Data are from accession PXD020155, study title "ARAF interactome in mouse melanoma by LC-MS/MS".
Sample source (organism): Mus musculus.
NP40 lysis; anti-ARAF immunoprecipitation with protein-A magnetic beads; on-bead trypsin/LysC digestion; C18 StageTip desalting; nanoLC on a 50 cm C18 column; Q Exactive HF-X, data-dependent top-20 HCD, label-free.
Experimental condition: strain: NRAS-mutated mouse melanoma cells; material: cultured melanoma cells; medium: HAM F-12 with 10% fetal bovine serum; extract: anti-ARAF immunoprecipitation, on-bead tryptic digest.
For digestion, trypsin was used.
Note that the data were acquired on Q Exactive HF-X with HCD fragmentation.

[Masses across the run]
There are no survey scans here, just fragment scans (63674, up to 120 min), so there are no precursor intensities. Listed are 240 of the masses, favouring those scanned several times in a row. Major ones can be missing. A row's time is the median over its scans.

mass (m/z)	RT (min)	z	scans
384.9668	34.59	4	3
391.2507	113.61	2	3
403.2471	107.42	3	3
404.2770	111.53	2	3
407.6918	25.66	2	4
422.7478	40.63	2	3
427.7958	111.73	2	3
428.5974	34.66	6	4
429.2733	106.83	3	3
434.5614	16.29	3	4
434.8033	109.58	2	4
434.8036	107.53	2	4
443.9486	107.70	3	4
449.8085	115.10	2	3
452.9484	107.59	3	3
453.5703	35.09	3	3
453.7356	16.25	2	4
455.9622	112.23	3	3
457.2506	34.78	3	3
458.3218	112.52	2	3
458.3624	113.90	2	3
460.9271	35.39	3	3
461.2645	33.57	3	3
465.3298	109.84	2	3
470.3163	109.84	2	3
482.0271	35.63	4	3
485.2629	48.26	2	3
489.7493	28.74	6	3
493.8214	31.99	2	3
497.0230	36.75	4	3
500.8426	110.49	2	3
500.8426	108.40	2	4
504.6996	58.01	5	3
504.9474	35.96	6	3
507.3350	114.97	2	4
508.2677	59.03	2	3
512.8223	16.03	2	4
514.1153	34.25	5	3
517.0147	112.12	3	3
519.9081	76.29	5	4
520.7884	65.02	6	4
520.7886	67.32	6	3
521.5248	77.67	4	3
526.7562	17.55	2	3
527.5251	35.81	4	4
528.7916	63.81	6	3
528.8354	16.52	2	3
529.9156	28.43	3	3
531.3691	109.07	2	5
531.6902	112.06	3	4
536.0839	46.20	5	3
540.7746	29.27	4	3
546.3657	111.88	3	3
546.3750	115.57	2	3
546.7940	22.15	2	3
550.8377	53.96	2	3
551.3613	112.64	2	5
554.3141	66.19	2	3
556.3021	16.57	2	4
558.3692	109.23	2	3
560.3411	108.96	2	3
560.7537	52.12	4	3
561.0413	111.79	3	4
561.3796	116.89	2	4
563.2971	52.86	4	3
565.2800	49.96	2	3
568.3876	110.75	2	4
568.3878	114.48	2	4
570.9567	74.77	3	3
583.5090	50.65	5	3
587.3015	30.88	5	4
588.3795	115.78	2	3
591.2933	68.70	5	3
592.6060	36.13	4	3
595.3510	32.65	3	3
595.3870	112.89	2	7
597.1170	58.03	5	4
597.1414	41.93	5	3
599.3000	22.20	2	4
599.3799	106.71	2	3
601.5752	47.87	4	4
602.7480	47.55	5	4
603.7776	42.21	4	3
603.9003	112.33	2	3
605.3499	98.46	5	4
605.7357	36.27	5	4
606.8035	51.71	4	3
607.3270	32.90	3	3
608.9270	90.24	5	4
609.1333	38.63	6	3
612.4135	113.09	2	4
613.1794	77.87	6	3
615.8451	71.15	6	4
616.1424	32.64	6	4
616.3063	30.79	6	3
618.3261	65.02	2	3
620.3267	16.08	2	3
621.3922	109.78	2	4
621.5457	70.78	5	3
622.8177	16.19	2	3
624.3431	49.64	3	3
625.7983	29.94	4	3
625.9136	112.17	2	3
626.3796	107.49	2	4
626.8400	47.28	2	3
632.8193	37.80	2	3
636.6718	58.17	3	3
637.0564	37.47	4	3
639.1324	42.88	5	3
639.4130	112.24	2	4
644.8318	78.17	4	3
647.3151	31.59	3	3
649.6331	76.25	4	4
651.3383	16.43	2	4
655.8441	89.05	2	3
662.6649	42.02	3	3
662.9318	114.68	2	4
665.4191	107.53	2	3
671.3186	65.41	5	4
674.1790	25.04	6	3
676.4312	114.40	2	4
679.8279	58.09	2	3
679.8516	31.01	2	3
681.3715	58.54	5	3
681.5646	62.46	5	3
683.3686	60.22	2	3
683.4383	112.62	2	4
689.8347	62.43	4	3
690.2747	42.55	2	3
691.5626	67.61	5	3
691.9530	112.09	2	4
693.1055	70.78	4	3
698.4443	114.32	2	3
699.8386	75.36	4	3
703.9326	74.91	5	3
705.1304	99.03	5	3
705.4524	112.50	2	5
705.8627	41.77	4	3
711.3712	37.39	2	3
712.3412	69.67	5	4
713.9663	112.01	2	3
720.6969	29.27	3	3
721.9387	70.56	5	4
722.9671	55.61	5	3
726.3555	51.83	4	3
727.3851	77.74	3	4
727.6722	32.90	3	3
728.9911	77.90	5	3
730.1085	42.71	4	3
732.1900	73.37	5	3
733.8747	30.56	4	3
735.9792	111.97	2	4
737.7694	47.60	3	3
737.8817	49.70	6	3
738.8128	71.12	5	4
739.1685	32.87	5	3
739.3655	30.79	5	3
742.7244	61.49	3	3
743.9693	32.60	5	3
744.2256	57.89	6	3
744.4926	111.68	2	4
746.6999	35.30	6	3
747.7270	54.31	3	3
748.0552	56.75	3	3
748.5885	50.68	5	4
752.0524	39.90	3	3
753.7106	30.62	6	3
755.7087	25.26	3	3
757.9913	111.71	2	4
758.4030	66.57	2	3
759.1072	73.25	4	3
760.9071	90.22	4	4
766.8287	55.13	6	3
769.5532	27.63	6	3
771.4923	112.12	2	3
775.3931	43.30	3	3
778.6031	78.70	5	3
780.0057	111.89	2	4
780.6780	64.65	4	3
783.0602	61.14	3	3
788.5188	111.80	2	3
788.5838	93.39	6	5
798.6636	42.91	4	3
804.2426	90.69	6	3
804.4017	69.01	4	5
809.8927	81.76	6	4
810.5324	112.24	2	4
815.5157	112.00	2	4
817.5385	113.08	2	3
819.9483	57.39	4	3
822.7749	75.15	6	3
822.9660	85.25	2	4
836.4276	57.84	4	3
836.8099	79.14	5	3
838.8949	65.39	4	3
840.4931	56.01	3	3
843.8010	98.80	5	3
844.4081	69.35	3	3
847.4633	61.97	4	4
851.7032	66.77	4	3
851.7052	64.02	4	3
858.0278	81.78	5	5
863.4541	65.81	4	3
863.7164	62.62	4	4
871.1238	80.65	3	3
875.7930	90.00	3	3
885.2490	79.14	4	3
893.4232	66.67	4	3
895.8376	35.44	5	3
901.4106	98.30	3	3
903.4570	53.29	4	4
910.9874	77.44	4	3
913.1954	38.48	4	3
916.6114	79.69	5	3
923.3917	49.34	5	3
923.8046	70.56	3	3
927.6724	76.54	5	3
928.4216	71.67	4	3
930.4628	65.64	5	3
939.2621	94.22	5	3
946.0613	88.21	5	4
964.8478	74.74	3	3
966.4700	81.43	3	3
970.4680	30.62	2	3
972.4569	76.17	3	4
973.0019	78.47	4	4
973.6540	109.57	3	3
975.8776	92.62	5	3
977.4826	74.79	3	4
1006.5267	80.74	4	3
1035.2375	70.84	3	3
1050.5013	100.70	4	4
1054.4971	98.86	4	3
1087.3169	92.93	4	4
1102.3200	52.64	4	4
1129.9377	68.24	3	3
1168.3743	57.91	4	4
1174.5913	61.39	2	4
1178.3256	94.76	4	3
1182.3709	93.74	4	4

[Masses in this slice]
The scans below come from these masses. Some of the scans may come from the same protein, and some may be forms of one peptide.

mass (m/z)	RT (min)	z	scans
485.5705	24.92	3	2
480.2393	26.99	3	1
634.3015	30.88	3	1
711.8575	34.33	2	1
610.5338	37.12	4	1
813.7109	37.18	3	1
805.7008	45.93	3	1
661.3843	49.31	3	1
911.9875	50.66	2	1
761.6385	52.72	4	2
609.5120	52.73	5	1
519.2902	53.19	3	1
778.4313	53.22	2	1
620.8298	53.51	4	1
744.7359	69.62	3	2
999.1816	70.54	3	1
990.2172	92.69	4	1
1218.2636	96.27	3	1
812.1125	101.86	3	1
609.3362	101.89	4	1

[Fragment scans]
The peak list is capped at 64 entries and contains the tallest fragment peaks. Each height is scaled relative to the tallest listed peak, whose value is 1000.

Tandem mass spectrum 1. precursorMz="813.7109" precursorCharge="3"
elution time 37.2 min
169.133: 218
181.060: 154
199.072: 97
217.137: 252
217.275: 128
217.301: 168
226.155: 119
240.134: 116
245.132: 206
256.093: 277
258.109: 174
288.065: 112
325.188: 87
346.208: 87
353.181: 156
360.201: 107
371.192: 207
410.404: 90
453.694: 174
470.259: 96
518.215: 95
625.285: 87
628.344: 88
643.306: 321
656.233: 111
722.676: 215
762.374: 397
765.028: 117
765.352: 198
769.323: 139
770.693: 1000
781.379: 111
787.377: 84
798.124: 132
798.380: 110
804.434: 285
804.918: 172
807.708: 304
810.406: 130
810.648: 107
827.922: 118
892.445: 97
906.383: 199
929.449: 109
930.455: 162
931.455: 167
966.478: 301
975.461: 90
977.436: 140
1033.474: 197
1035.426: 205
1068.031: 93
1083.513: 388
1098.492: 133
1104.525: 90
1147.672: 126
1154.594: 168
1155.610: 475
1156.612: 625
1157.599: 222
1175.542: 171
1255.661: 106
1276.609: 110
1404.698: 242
Fragment ions:
  656.23 y3 +C(+305.07)TK
  1035.43 y6 +HLE
  518.22 y6²⁺
  245.13 b2 +LM
  975.46 b8
  1104.53 b9 +E
  1175.54 b10 +A
  1276.61 b11 +T
  1404.70 b12 +K
  827.92 b14²⁺ +HL
  892.45 b15²⁺ +E
  762.37 b13-H2O²⁺
  217.14 a2
  807.71 precursor-H2O³⁺
Candidate: LMLMSRNEEATKHLEC(+305.07)TK
Certainty: 0.40
Protein: RNA-binding protein FXR1 (Fxr1, Q61584), if the peptide is right

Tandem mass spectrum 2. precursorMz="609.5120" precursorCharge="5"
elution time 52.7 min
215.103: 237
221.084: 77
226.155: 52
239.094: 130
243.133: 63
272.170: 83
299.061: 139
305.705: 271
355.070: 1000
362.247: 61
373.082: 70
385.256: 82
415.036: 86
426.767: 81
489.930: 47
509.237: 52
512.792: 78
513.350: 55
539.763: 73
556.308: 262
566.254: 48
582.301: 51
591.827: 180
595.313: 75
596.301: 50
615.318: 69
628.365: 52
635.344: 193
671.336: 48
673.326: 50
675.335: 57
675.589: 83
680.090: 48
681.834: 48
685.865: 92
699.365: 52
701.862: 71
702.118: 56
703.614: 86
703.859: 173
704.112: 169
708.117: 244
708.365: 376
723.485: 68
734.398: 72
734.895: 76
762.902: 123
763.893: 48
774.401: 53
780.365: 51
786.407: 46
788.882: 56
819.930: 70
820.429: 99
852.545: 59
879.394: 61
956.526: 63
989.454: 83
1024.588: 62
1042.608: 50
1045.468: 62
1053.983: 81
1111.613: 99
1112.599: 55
Fragment ions:
  272.17 y2 +PR
  385.26 y3 +L
  513.35 y4 +K
  305.71 y5²⁺ +P
  723.49 y6 +I
  362.25 y6²⁺
  426.77 y7²⁺ +E
  1024.59 y9 +GD
  512.79 y9²⁺
  1111.61 y10 +S
  556.31 y10²⁺
  591.83 y11²⁺ +A
  635.34 y12²⁺ +S
  685.87 y13²⁺ +T
  734.40 y14²⁺ +P
  489.93 y14³⁺
  762.90 y15²⁺ +G
  819.93 y16²⁺ +N
  774.40 y23³⁺
  215.10 b2 +DV
  788.88 b15²⁺
  509.24 internal IEEH
  734.90 y14²⁺ M+1
  820.43 y16²⁺ M+1
Candidate: DVIEEHGPSEKAINGPTSASGDEIPKLPR
Certainty: 0.99
Protein: RNA-binding protein FXR1 (Fxr1, Q61584)

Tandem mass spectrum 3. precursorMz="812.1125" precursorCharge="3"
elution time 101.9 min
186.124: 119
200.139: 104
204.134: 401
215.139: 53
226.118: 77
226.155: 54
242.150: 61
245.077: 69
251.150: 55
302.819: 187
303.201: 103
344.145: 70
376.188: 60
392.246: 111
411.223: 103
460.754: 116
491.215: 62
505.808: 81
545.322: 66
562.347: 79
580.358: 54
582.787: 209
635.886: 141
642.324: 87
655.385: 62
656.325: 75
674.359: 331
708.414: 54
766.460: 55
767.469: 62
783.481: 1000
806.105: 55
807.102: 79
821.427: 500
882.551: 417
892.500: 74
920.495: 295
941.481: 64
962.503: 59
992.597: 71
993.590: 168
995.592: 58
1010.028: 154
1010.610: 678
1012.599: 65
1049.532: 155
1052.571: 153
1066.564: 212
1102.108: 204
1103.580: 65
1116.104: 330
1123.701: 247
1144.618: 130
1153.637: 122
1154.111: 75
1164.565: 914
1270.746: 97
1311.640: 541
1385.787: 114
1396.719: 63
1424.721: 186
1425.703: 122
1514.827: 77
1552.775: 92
Fragment ions:
  204.13 y2 +GK
  303.20 y3 +V
  783.48 y7
  392.25 y7²⁺
  882.55 y8 +V
  1010.61 y9 +Q
  505.81 y9²⁺
  1123.70 y10 +I
  562.35 y10²⁺
  1270.75 y11 +F
  635.89 y11²⁺
  1385.79 y12 +D
  1514.83 y13 +E
  545.32 b5
  674.36 b6 +E
  821.43 b7 +F
  411.22 b7²⁺
  920.50 b8 +V
  460.75 b8²⁺
  1049.53 b9 +E
  1164.57 b10 +D
  582.79 b10²⁺
  1311.64 b11 +F
  656.33 b11²⁺
  1424.72 b12 +I
  1552.78 b13 +Q
  1010.03 b17²⁺
  1066.56 b18²⁺ +L
  1116.10 b19²⁺ +V
  1144.62 b20²⁺ +G
  186.12 y2-H2O
  766.46 y7-NH3
  993.59 y9-NH3
  892.50 a8
  1396.72 a12
  806.11 precursor-H2O³⁺
  242.15 internal IQ
  245.08 internal ED
  344.15 internal VED
  376.19 internal EFV
  491.22 internal FVED
  580.36 internal PRNLV
Candidate: ARGFLEFVEDFIQVPRNLVGK
Certainty: 0.99
Protein: RNA-binding protein FXR1 (Fxr1, Q61584)

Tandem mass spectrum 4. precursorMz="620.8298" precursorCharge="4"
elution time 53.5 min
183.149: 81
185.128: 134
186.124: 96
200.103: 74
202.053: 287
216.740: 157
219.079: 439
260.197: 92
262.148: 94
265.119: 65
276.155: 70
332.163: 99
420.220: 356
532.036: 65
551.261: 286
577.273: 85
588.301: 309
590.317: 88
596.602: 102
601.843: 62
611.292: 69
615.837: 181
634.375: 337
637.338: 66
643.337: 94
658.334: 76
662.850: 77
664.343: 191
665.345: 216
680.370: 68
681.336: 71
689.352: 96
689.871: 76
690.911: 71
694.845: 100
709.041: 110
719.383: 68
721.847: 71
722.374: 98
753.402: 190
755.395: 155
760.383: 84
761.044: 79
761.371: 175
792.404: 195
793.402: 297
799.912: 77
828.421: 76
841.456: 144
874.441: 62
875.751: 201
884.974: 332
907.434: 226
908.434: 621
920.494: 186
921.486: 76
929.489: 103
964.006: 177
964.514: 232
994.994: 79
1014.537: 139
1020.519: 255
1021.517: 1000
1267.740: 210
Fragment ions:
  276.16 y2 +EK
  929.49 y8
  1267.74 y11 +PKL
  634.38 y11²⁺
  690.91 y12²⁺ +I
  841.46 y15²⁺ +GDE
  884.97 y16²⁺ +S
  590.32 y16³⁺
  920.49 y17²⁺ +A
  964.01 y18²⁺ +S
  1014.54 y19²⁺ +T
  709.04 y20³⁺ +P
  185.13 b2 +AI
  658.33 y6-H2O
  964.51 y18²⁺ M+1
Candidate: AINGPTSASGDEIPKLPRTLGEEK
Certainty: 0.90
Protein: RNA-binding protein FXR1 (Fxr1, Q61584)
Looks chimeric with: AM(+15.99)LDQLMGTSR/2 at m/z 619.80, with b2 219.08, b3 332.16, y4 420.22, y5 551.26, y6 664.34, y7 792.40, y8 907.43, y9 1020.52

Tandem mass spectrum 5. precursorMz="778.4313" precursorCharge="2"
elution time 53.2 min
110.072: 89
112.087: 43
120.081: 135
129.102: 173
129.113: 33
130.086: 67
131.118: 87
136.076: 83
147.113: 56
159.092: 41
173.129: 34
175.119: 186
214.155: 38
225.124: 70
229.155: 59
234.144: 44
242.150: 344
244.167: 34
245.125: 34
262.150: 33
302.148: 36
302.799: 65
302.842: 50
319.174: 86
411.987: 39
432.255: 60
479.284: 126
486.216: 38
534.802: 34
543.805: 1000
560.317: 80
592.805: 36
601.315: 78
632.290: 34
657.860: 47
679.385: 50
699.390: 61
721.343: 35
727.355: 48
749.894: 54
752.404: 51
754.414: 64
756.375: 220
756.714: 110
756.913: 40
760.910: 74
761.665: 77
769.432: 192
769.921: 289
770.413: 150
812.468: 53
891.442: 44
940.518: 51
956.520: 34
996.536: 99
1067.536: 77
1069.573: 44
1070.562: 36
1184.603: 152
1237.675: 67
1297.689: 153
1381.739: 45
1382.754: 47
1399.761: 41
Fragment ions:
  175.12 y1 +R
  262.15 y2 +S
  319.17 y3 +G
  432.26 y4 +I
  560.32 y5 +Q
  479.28 y8²⁺ +QLR
  543.81 y9²⁺ +E
  601.32 y10²⁺ +D
  657.86 y11²⁺ +I
  242.15 b2 +LQ
  727.36 b6
  996.54 b8 +LR
  1237.68 b10 +QI
  1381.74 b12 +GS
  245.13 y2-NH3
  302.15 y3-NH3
  699.39 y6-NH3
  812.47 y7-NH3
  940.52 y8-NH3
  1069.57 y9-NH3
  534.80 y9-H2O²⁺
  1184.60 y10-NH3
  592.81 y10-NH3²⁺
  1297.69 y11-NH3
  225.12 b2-NH3
  214.16 a2
  769.43 precursor-H2O²⁺
  769.92 precursor-NH3²⁺
  486.22 internal QIDE
  112.09 immonium R-NH3
  129.11 immonium R
  1382.75 b12 M+1
Candidate: LQIDEQLRQIGSR
Certainty: 0.99
Protein: a variant or close relative of RNA-binding protein FXR1 (Fxr1, Q61584)

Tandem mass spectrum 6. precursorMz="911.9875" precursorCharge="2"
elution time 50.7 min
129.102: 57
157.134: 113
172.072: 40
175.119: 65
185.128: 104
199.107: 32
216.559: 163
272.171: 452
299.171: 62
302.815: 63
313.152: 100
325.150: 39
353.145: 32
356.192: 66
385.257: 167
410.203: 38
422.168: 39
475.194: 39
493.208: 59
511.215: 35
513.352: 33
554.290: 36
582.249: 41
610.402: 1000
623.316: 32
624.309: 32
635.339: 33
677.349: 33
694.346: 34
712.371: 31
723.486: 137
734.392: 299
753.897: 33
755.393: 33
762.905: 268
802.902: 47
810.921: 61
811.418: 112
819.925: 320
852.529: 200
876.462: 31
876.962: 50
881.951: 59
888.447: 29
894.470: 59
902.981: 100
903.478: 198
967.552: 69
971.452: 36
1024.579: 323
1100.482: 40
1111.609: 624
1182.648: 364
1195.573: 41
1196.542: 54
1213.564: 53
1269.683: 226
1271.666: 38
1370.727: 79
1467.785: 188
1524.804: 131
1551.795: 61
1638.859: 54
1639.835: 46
Compared with scan 4, the neutral mass is about 657.33 Da lighter. Recurring here: that scan's b2. Moved by the same mass, divided by the ion's charge: scan 4's y11 to 610.40 (y5 here), y18²⁺ to 635.34 (y12²⁺ here).
Fragment ions:
  175.12 y1 +R
  272.17 y2 +P
  385.26 y3 +L
  513.35 y4 +K
  610.40 y5 +P
  723.49 y6 +I
  852.53 y7 +E
  967.55 y8 +D
  1024.58 y9 +G
  1111.61 y10 +S
  1182.65 y11 +A
  1269.68 y12 +S
  635.34 y12²⁺
  1370.73 y13 +T
  1467.79 y14 +P
  734.39 y14²⁺
  1524.80 y15 +G
  762.91 y15²⁺
  1638.86 y16 +N
  819.93 y16²⁺
  876.46 y17²⁺ +I
  185.13 b2 +AI
  299.17 b3 +N
  356.19 b4 +G
  554.29 b6 +PT
  712.37 b8 +SA
  971.45 b11 +SGD
  1100.48 b12 +E
  1213.56 b13 +I
  1551.80 b16 +PKL
  677.35 y13-NH3²⁺
  753.90 y15-H2O²⁺
  810.92 y16-H2O²⁺
  811.42 y16-NH3²⁺
  623.32 b7-H2O
  694.35 b8-H2O
  1195.57 b13-H2O
  1196.54 b13-NH3
  157.13 a2
  902.98 precursor-H2O²⁺
  903.48 precursor-NH3²⁺
  172.07 internal NG
  199.11 internal PT
  876.96 y17²⁺ M+1
Candidate: AINGPTSASGDEIPKLPR
Certainty: 0.99
Protein: RNA-binding protein FXR1 (Fxr1, Q61584)

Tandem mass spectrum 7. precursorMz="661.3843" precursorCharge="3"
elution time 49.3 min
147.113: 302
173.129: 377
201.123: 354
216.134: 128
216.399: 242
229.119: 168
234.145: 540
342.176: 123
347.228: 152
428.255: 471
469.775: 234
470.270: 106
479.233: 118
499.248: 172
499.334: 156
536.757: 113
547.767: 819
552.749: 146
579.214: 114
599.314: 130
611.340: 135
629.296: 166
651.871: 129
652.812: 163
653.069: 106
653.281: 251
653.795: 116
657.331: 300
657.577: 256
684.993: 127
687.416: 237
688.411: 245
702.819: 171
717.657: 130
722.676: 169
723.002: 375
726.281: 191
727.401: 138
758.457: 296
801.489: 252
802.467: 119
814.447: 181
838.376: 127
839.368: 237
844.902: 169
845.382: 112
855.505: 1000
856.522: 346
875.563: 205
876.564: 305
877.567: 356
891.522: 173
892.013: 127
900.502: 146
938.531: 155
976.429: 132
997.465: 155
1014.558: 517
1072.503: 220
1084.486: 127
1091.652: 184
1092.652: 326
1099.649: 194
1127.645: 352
Fragment ions:
  147.11 y1 +K
  499.33 y4 +PVR
  687.42 y6 +ST
  758.46 y7 +A
  855.51 y8 +P
  428.26 y8²⁺
  891.52 y16²⁺
  201.12 b2 +TV
  1014.56 b9
  1127.65 b10 +L
  173.13 a2
  1099.65 a10
Candidate: TVSERITLNLPASTPVRK
Certainty: 0.90
Protein: Ubiquitin carboxyl-terminal hydrolase 47 (Usp47, Q8BY87)

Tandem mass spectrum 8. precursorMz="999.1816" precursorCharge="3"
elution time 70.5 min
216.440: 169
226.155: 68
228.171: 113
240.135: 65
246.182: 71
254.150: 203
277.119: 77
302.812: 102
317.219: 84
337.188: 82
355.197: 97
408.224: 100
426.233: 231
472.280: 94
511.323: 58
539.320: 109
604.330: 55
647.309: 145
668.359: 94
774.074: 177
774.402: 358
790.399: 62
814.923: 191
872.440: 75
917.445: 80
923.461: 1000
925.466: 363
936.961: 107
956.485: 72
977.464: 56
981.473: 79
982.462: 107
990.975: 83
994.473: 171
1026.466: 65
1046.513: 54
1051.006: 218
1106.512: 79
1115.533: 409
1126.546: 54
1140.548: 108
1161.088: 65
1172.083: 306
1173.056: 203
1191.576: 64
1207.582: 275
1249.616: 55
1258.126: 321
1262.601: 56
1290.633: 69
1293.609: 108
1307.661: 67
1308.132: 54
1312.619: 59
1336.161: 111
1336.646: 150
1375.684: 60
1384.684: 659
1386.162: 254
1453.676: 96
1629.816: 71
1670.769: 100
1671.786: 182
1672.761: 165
Fragment ions:
  246.18 y2 +VK
  317.22 y3 +A
  604.33 y6 +SAE
  790.40 y8 +GE
  814.92 y15²⁺
  872.44 y16²⁺ +D
  936.96 y17²⁺ +E
  994.47 y18²⁺ +D
  1051.01 y19²⁺ +L
  1115.53 y20²⁺ +E
  1172.08 y21²⁺ +I
  1207.58 y22²⁺ +A
  1258.13 y23²⁺ +T
  1307.66 y24²⁺ +V
  1336.16 y25²⁺ +G
  1384.68 y26²⁺ +P
  923.46 y26³⁺
  228.17 b2 +KV
  1375.68 b26²⁺
  1106.51 y20-H2O²⁺
  1249.62 y23-NH3²⁺
  956.49 b18-H2O²⁺
  254.15 internal VPG
  355.20 internal PGVT
  426.23 internal PGVTA
  539.32 internal PGVTAI
Candidate: KVPGVTAIELDEDTGTFRIYGESAEAVK
Certainty: 0.99
Protein: RNA-binding protein FXR1 (Fxr1, Q61584)

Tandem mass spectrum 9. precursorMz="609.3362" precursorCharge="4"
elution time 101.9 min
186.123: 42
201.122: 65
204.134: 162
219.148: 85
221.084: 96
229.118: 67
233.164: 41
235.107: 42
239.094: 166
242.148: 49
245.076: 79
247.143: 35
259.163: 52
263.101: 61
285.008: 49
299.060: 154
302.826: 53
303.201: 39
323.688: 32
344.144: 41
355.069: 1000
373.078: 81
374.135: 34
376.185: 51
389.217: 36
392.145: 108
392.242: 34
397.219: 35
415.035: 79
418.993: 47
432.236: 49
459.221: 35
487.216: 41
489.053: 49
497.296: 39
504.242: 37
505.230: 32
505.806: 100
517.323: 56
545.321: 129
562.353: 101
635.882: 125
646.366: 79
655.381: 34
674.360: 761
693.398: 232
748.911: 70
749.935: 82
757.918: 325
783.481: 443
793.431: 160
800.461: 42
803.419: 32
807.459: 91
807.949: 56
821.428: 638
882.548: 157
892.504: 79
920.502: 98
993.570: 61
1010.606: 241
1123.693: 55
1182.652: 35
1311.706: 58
Same neutral mass as scan 3, in a different charge state and at about the same time. Shared peaks include that scan's y7, y7²⁺, y8, y9, y9²⁺, y10, y10²⁺ and y11²⁺.
Fragment ions:
  204.13 y2 +GK
  303.20 y3 +V
  783.48 y7
  392.24 y7²⁺
  882.55 y8 +V
  1010.61 y9 +Q
  505.81 y9²⁺
  1123.69 y10 +I
  562.35 y10²⁺
  635.88 y11²⁺ +F
  693.40 y12²⁺ +D
  757.92 y13²⁺ +E
  807.46 y14²⁺ +V
  432.24 b4
  545.32 b5 +L
  674.36 b6 +E
  821.43 b7 +F
  920.50 b8 +V
  186.12 y2-H2O
  993.57 y9-NH3
  497.30 y9-NH3²⁺
  748.91 y13-H2O²⁺
  803.42 b7-H2O
  517.32 a5
  646.37 a6
  793.43 a7
  892.50 a8
  201.12 internal VE-CO
  219.15 internal FV-CO
  229.12 internal VE
  235.11 internal DF-CO
  242.15 internal IQ
  245.08 internal ED
  247.14 internal FV
  263.10 internal DF
  344.14 internal VED
  374.14 internal EDF-H2O
  376.19 internal EFV
  389.22 internal FIQ
  392.15 internal EDF
  504.24 internal DFIQ
  505.23 internal EFVE
Candidate: ARGFLEFVEDFIQVPRNLVGK
Certainty: 0.99
Protein: RNA-binding protein FXR1 (Fxr1, Q61584)

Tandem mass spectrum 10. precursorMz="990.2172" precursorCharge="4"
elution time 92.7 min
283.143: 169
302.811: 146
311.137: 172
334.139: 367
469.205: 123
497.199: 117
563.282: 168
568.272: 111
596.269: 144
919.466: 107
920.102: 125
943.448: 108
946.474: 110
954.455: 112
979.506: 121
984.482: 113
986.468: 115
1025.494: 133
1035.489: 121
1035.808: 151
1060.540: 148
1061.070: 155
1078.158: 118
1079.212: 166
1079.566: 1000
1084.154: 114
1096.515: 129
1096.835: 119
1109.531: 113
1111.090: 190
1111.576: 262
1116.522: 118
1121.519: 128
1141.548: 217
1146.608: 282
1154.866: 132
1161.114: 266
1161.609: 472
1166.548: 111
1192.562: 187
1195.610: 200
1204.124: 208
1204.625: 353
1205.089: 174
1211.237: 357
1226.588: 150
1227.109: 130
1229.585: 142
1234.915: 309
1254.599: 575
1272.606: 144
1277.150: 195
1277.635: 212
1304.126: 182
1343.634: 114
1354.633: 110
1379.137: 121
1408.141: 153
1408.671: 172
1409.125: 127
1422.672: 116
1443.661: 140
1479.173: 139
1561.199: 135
Fragment ions:
  1111.09 y18²⁺
  1146.61 y19²⁺ +A
  1204.12 y20²⁺ +D
  1408.14 y21²⁺ +C(+305.07)
  1443.66 y22²⁺ +A
  1479.17 y23²⁺ +A
  986.47 y23³⁺
  1121.52 y26³⁺ +IEY
  334.14 b3 +GEF
  497.20 b4 +Y
  596.27 b5 +V
  1195.61 y20-NH3²⁺
  469.21 a4
  568.27 a5
  1204.63 y20²⁺ M+1
Candidate: GEFYVIEYAAC(+305.07)DATYNEIVTFERLRPVNQNK
Certainty: 0.40
Protein: RNA-binding protein FXR1 (Fxr1, Q61584), if the peptide is right

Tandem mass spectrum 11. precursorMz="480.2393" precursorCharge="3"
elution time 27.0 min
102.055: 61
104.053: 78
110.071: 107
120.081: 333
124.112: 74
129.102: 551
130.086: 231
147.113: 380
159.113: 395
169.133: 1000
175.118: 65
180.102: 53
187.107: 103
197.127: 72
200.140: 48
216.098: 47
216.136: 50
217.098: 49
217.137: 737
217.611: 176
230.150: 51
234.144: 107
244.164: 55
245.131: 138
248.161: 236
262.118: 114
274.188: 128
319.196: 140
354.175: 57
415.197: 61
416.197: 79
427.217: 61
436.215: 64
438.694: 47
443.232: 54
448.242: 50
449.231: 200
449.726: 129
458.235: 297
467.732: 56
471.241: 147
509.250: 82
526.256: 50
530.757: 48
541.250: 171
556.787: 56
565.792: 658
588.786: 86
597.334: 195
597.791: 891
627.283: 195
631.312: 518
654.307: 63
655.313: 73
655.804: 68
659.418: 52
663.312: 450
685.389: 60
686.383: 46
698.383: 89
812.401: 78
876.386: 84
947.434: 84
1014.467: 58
Fragment ions:
  147.11 y1 +K
  248.16 y2 +T
  319.20 y3 +A
  448.24 y4 +E
  467.73 y8²⁺
  541.25 y9²⁺ +M(+15.99)
  597.79 y10²⁺ +L
  663.31 y11²⁺ +M
  245.13 b2 +LM
  129.10 y1-H2O
  130.09 y1-NH3
  230.15 y2-H2O
  509.25 y9-CH4SO²⁺
  565.79 y10-CH4SO²⁺
  588.79 y10-H2O²⁺
  631.31 y11-CH4SO²⁺
  654.31 y11-H2O²⁺
  217.14 a2
  102.06 immonium E
  104.05 immonium M
Candidate: LMLM(+15.99)SRNEEATK
Certainty: 0.99
Protein: RNA-binding protein FXR1 (Fxr1, Q61584)

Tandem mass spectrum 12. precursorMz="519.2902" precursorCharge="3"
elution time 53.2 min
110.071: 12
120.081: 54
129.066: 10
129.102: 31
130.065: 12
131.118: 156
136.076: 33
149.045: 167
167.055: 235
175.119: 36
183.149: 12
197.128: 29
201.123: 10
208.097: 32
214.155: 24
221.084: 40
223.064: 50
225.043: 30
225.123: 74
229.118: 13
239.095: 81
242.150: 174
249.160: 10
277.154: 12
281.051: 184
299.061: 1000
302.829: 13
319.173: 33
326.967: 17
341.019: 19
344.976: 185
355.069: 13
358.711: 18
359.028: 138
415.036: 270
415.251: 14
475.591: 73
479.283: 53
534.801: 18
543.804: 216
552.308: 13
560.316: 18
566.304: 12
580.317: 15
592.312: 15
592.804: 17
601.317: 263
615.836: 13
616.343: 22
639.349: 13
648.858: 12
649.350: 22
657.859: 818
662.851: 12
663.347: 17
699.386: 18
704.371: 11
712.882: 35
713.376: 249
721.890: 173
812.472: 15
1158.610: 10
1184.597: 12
The same neutral mass as scan 5, in a different charge state and at about the same time. Shared peaks include scan 5's b2, y1, y3, y5, y8²⁺, y9²⁺, y10²⁺ and y11²⁺.
Fragment ions:
  175.12 y1 +R
  319.17 y3 +GS
  560.32 y5 +QI
  358.71 y6²⁺ +R
  415.25 y7²⁺ +L
  479.28 y8²⁺ +Q
  543.80 y9²⁺ +E
  601.32 y10²⁺ +D
  657.86 y11²⁺ +I
  721.89 y12²⁺ +Q
  242.15 b2 +LQ
  699.39 y6-NH3
  812.47 y7-NH3
  534.80 y9-H2O²⁺
  1184.60 y10-NH3
  592.31 y10-H2O²⁺
  592.80 y10-NH3²⁺
  648.86 y11-H2O²⁺
  649.35 y11-NH3²⁺
  712.88 y12-H2O²⁺
  713.38 y12-NH3²⁺
  225.12 b2-NH3
  639.35 b11-NH3²⁺
  214.16 a2
  201.12 internal ID-CO
  229.12 internal ID
Candidate: LQIDEQLRQIGSR
Certainty: 0.99
Protein: a variant or close relative of RNA-binding protein FXR1 (Fxr1, Q61584)

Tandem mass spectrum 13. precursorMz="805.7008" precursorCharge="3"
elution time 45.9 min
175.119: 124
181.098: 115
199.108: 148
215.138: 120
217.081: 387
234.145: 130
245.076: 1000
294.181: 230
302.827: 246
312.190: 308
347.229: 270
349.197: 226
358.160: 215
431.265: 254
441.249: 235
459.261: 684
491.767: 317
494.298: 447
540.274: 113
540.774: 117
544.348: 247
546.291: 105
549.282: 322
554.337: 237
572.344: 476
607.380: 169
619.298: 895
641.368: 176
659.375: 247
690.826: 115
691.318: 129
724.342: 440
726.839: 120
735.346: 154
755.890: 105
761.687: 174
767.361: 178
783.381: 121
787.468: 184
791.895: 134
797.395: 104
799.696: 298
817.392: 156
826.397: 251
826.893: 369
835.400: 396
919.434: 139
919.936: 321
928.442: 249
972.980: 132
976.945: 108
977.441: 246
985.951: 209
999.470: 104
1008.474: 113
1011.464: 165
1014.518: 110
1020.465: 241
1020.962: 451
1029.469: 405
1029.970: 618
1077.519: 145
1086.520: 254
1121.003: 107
Fragment ions:
  175.12 y1 +R
  349.20 y5²⁺
  491.77 y7²⁺ +RE
  549.28 y8²⁺ +D
  735.35 y12²⁺
  791.90 y13²⁺ +L
  835.40 y14²⁺ +S
  928.44 y15²⁺ +W
  985.95 y16²⁺ +D
  1029.47 y17²⁺ +S
  724.34 y18³⁺ +L
  767.36 y19³⁺ +E
  245.08 b2 +DE
  358.16 b3 +L
  1121.00 b19²⁺
  540.27 y8-H2O²⁺
  540.77 y8-NH3²⁺
  690.83 y11-H2O²⁺
  691.32 y11-NH3²⁺
  726.84 y12-NH3²⁺
  783.38 y13-NH3²⁺
  826.40 y14-H2O²⁺
  826.89 y14-NH3²⁺
  919.43 y15-H2O²⁺
  919.94 y15-NH3²⁺
  976.95 y16-H2O²⁺
  977.44 y16-NH3²⁺
  1020.47 y17-H2O²⁺
  1020.96 y17-NH3²⁺
  1077.52 y18-NH3²⁺
  217.08 a2
  799.70 precursor-H2O³⁺
  1029.97 y17²⁺ M+1
Candidate: DELSDWSLAGEDDRETRHQR
Certainty: 0.99
Protein: RNA-binding protein FXR1 (Fxr1, Q61584)

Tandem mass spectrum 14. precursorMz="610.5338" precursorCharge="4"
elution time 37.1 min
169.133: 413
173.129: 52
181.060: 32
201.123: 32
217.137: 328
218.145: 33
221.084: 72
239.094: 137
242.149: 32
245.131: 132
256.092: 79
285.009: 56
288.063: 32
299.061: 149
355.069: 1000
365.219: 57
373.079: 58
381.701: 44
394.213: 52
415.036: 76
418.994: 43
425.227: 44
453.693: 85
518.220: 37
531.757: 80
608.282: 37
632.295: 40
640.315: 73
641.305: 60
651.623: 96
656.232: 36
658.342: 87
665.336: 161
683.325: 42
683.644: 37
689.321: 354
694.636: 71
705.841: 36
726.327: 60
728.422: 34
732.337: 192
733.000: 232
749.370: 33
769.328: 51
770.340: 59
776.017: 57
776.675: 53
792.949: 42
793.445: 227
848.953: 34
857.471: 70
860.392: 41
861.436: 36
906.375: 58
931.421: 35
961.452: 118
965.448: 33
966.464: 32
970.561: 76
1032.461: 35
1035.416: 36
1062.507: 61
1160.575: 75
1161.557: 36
Fragment ions: -
Candidate: not identified

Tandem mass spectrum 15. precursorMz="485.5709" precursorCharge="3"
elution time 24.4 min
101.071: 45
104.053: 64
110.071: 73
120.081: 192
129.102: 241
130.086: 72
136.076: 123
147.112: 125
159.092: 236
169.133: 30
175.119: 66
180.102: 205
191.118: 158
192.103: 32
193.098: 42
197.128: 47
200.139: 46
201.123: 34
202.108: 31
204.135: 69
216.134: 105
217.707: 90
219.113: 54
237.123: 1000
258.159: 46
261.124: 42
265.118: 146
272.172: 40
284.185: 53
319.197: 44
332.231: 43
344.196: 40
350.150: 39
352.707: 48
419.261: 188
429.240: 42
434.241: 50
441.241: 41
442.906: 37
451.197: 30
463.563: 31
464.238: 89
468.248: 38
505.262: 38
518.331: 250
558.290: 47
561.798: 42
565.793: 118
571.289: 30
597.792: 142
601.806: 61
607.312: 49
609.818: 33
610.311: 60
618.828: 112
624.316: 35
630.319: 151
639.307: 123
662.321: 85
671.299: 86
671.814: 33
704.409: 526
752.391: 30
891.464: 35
Relative to scan 11, the neutral mass is about 15.99 Da heavier. Shared peaks include that scan's y1, y3 and y10²⁺. Moved by the same mass: that scan's b2 to 261.12.
Fragment ions:
  147.11 y1 +K
  319.20 y3 +AT
  597.79 y10²⁺
  261.12 b2 +LM(+15.99)
  129.10 y1-H2O
  130.09 y1-NH3
  565.79 y10-CH4SO²⁺
  197.13 b2-CH4SO
  464.24 precursor-CH4SO³⁺
  104.05 immonium M
Candidate: LM(+15.99)LM(+15.99)SRNEEATK
Certainty: 0.90
Protein: RNA-binding protein FXR1 (Fxr1, Q61584)
Looks chimeric with: TYWVSKGK/2 at m/z 484.76, with y2 204.14, b2 265.12, y3 332.23, y4 419.26, b3 451.20, y5 518.33, y6 704.41

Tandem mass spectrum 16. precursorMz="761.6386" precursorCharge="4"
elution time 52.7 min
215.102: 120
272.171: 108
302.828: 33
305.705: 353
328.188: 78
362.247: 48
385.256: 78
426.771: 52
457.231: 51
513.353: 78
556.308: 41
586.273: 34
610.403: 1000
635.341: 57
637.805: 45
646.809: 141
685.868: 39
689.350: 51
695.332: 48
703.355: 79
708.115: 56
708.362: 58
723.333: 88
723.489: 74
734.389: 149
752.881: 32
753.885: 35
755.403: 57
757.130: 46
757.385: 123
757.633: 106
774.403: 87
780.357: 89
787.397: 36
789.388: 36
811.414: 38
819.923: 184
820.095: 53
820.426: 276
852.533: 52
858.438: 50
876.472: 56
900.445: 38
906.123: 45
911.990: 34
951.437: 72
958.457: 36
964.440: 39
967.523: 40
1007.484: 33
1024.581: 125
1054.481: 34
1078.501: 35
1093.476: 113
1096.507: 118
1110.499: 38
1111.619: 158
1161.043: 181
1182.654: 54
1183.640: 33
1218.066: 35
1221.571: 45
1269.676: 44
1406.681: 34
Same neutral mass as scan 2, at another charge and at about the same time. Recurring here: scan 2's y9, y10, y10²⁺, y12²⁺, y13²⁺, y14²⁺, y16²⁺ and y23³⁺.
Fragment ions:
  272.17 y2 +PR
  385.26 y3 +L
  513.35 y4 +K
  610.40 y5 +P
  305.71 y5²⁺
  723.49 y6 +I
  362.25 y6²⁺
  852.53 y7 +E
  426.77 y7²⁺
  1024.58 y9 +GD
  1111.62 y10 +S
  556.31 y10²⁺
  1182.65 y11 +A
  1269.68 y12 +S
  635.34 y12²⁺
  685.87 y13²⁺ +T
  734.39 y14²⁺ +P
  819.92 y16²⁺ +NG
  876.47 y17²⁺ +I
  911.99 y18²⁺ +A
  755.40 y22³⁺
  774.40 y23³⁺ +G
  820.10 y24³⁺ +H
  906.12 y26³⁺ +EE
  708.12 y27⁴⁺ +I
  215.10 b2 +DV
  328.19 b3 +I
  457.23 b4 +E
  586.27 b5 +E
  723.33 b6 +H
  780.36 b7 +G
  964.44 b9 +PS
  1093.48 b10 +E
  1221.57 b11 +K
  646.81 b12²⁺ +A
  703.36 b13²⁺ +I
  1096.51 b22²⁺
  1161.04 b23²⁺ +E
  811.41 y16-NH3²⁺
  967.52 y19-NH3²⁺
  637.81 b12-H2O²⁺
  958.46 b19-NH3²⁺
  695.33 a6
  757.13 precursor-H2O⁴⁺
  757.39 precursor-NH3⁴⁺
  708.36 y27⁴⁺ M+1
  757.63 precursor-NH3⁴⁺ M+1
  820.43 y16²⁺ M+1
Candidate: DVIEEHGPSEKAINGPTSASGDEIPKLPR
Certainty: 0.99
Protein: RNA-binding protein FXR1 (Fxr1, Q61584)

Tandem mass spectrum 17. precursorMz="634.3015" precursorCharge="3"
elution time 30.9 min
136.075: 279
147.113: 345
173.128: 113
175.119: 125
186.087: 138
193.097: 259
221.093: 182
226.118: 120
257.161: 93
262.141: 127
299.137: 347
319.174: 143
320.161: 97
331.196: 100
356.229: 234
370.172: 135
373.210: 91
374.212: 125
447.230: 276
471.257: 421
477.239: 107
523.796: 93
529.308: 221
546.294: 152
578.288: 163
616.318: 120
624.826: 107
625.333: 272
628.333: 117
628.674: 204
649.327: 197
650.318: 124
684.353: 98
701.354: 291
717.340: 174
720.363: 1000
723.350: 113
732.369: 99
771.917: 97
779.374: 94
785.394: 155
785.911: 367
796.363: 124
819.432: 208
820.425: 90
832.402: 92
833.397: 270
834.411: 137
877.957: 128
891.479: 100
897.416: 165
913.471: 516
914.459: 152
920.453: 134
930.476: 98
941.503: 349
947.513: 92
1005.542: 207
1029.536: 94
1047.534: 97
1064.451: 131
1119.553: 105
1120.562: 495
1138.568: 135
Fragment ions:
  175.12 y1 +R
  319.17 y3 +GS
  447.23 y4 +Q
  546.29 y5 +V
  720.36 y7 +SS
  819.43 y8 +V
  650.32 b6
  1064.45 b10-H2O
  373.21 internal VSSV
  136.08 immonium Y
Candidate: EKGYATDESTVSSVQGSR
Certainty: 0.90
Protein: RNA-binding protein FXR1 (Fxr1, Q61584)

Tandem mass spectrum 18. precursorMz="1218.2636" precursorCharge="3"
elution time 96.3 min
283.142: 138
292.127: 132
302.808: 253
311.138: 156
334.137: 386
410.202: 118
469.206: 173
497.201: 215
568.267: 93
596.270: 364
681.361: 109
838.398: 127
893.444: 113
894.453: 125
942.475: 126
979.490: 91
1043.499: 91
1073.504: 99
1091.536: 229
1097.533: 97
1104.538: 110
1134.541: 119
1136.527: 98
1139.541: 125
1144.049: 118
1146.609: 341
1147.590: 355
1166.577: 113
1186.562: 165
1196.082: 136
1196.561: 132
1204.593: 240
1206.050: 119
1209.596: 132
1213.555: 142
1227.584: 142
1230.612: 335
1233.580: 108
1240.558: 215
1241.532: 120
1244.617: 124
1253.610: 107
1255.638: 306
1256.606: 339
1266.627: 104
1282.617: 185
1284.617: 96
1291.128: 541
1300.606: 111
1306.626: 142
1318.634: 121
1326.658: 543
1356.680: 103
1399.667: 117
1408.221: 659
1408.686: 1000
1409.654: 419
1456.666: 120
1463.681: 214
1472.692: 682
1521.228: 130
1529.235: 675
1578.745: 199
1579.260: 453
Fragment ions:
  1146.61 y19²⁺
  1255.64 y21²⁺ +CD
  1291.13 y22²⁺ +A
  1326.66 y23²⁺ +A
  1408.22 y24²⁺ +Y
  1472.69 y25²⁺ +E
  1529.24 y26²⁺ +I
  334.14 b3 +GEF
  497.20 b4 +Y
  596.27 b5 +V
  838.40 b7 +IE
  1399.67 b24²⁺
  1282.62 y22-NH3²⁺
  469.21 a4
Candidate: GEFYVIEYAACDATYNEIVTFERLRPVNQNK
Certainty: 0.90
Protein: RNA-binding protein FXR1 (Fxr1, Q61584)

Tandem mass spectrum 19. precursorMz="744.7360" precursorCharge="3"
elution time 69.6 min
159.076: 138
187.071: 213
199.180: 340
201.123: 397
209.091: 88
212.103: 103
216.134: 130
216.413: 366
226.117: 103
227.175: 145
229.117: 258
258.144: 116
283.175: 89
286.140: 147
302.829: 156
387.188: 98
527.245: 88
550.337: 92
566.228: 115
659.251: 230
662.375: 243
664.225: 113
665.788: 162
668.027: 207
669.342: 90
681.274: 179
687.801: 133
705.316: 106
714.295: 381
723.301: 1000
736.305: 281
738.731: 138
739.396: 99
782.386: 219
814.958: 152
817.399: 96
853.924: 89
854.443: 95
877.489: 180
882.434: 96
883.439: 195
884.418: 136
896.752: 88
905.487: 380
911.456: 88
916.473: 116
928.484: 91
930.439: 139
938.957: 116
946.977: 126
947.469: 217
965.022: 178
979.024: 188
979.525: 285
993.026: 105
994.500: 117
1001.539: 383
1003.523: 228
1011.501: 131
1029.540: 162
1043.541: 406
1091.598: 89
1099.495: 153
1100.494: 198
Fragment ions:
  853.92 y14²⁺
  946.98 y15²⁺ +W
  1003.52 y16²⁺ +I
  669.34 y16³⁺
  227.18 b2 +LI
  662.38 b11²⁺
  905.49 b15²⁺
  979.02 b16²⁺ +F
  1043.54 b17²⁺ +E
  258.14 y2-H2O
  994.50 y16-H2O²⁺
  199.18 a2
  738.73 precursor-H2O³⁺
  979.53 b16²⁺ M+1
Candidate: LIIWSPVRRSDVSWNFEK
Certainty: 0.90
Protein: Glutathione peroxidase 2 (Gpx2, Q9JHC0)

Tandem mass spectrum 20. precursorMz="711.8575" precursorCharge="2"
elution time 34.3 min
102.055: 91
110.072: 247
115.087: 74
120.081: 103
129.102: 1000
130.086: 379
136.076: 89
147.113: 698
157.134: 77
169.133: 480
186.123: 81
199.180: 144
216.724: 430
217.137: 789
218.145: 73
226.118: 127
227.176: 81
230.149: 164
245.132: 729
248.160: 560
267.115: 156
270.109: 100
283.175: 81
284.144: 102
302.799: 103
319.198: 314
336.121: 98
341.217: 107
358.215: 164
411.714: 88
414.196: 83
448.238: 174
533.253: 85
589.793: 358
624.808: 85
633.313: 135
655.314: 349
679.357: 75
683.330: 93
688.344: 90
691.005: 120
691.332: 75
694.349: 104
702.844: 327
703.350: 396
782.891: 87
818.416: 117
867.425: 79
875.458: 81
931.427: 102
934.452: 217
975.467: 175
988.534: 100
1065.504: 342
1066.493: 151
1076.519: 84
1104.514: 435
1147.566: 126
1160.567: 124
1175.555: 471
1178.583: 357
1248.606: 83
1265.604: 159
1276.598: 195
Relative to scan 11, this peptide measures about 16.00 Da lighter. Recurring here: that scan's b2, y1, y2, y3 and y4. Moved by the same mass, divided by the ion's charge: scan 11's y9²⁺ to 533.25, y10²⁺ to 589.79, y11²⁺ to 655.31.
Fragment ions:
  147.11 y1 +K
  248.16 y2 +T
  319.20 y3 +A
  448.24 y4 +E
  691.33 y6 +NE
  934.45 y8 +SR
  1065.50 y9 +M
  533.25 y9²⁺
  1178.58 y10 +L
  589.79 y10²⁺
  655.31 y11²⁺ +M
  245.13 b2 +LM
  358.22 b3 +L
  975.47 b8
  1104.51 b9 +E
  1175.56 b10 +A
  1276.60 b11 +T
  129.10 y1-H2O
  130.09 y1-NH3
  230.15 y2-H2O
  1160.57 y10-H2O
  217.14 a2
  1076.52 a9
  1248.61 a11
  702.84 precursor-H2O²⁺
  703.35 precursor-NH3²⁺
  102.06 immonium E
Candidate: LMLMSRNEEATK
Certainty: 0.99
Protein: RNA-binding protein FXR1 (Fxr1, Q61584)

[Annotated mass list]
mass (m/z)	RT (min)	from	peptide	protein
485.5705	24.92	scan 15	LM(+15.99)LM(+15.99)SRNEEATK	Fxr1
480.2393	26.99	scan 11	LMLM(+15.99)SRNEEATK	Fxr1
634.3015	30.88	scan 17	EKGYATDESTVSSVQGSR	Fxr1
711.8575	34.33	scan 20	LMLMSRNEEATK	Fxr1
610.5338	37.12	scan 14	unknown	-
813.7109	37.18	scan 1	LMLMSRNEEATKHLEC(+305.07)TK (only a guess)	Fxr1, if the peptide is right
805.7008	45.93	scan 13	DELSDWSLAGEDDRETRHQR	Fxr1
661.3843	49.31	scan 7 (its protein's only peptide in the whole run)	TVSERITLNLPASTPVRK	Usp47 (rests on one peptide)
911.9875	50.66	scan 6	AINGPTSASGDEIPKLPR	Fxr1
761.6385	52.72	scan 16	DVIEEHGPSEKAINGPTSASGDEIPKLPR	Fxr1
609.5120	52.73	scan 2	DVIEEHGPSEKAINGPTSASGDEIPKLPR	Fxr1
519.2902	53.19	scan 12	LQIDEQLRQIGSR	a variant or close relative of Fxr1
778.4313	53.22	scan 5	LQIDEQLRQIGSR	a variant or close relative of Fxr1
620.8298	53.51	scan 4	AINGPTSASGDEIPKLPRTLGEEK	Fxr1
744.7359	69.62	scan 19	LIIWSPVRRSDVSWNFEK	Gpx2
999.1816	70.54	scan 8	KVPGVTAIELDEDTGTFRIYGESAEAVK	Fxr1
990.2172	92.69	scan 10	GEFYVIEYAAC(+305.07)DATYNEIVTFERLRPVNQNK (only a guess)	Fxr1, if the peptide is right
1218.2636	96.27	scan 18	GEFYVIEYAACDATYNEIVTFERLRPVNQNK	Fxr1
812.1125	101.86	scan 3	ARGFLEFVEDFIQVPRNLVGK	Fxr1
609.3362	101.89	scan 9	ARGFLEFVEDFIQVPRNLVGK	Fxr1

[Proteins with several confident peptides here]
- Scans 2, 3, 4, 5, 6, 8, 9, 11, 12, 13, 15, 16, 17, 18 and 20: 10 peptides of RNA-binding protein FXR1 (Fxr1, Q61584) or of its close relatives. Scans 1 and 10 may belong here too.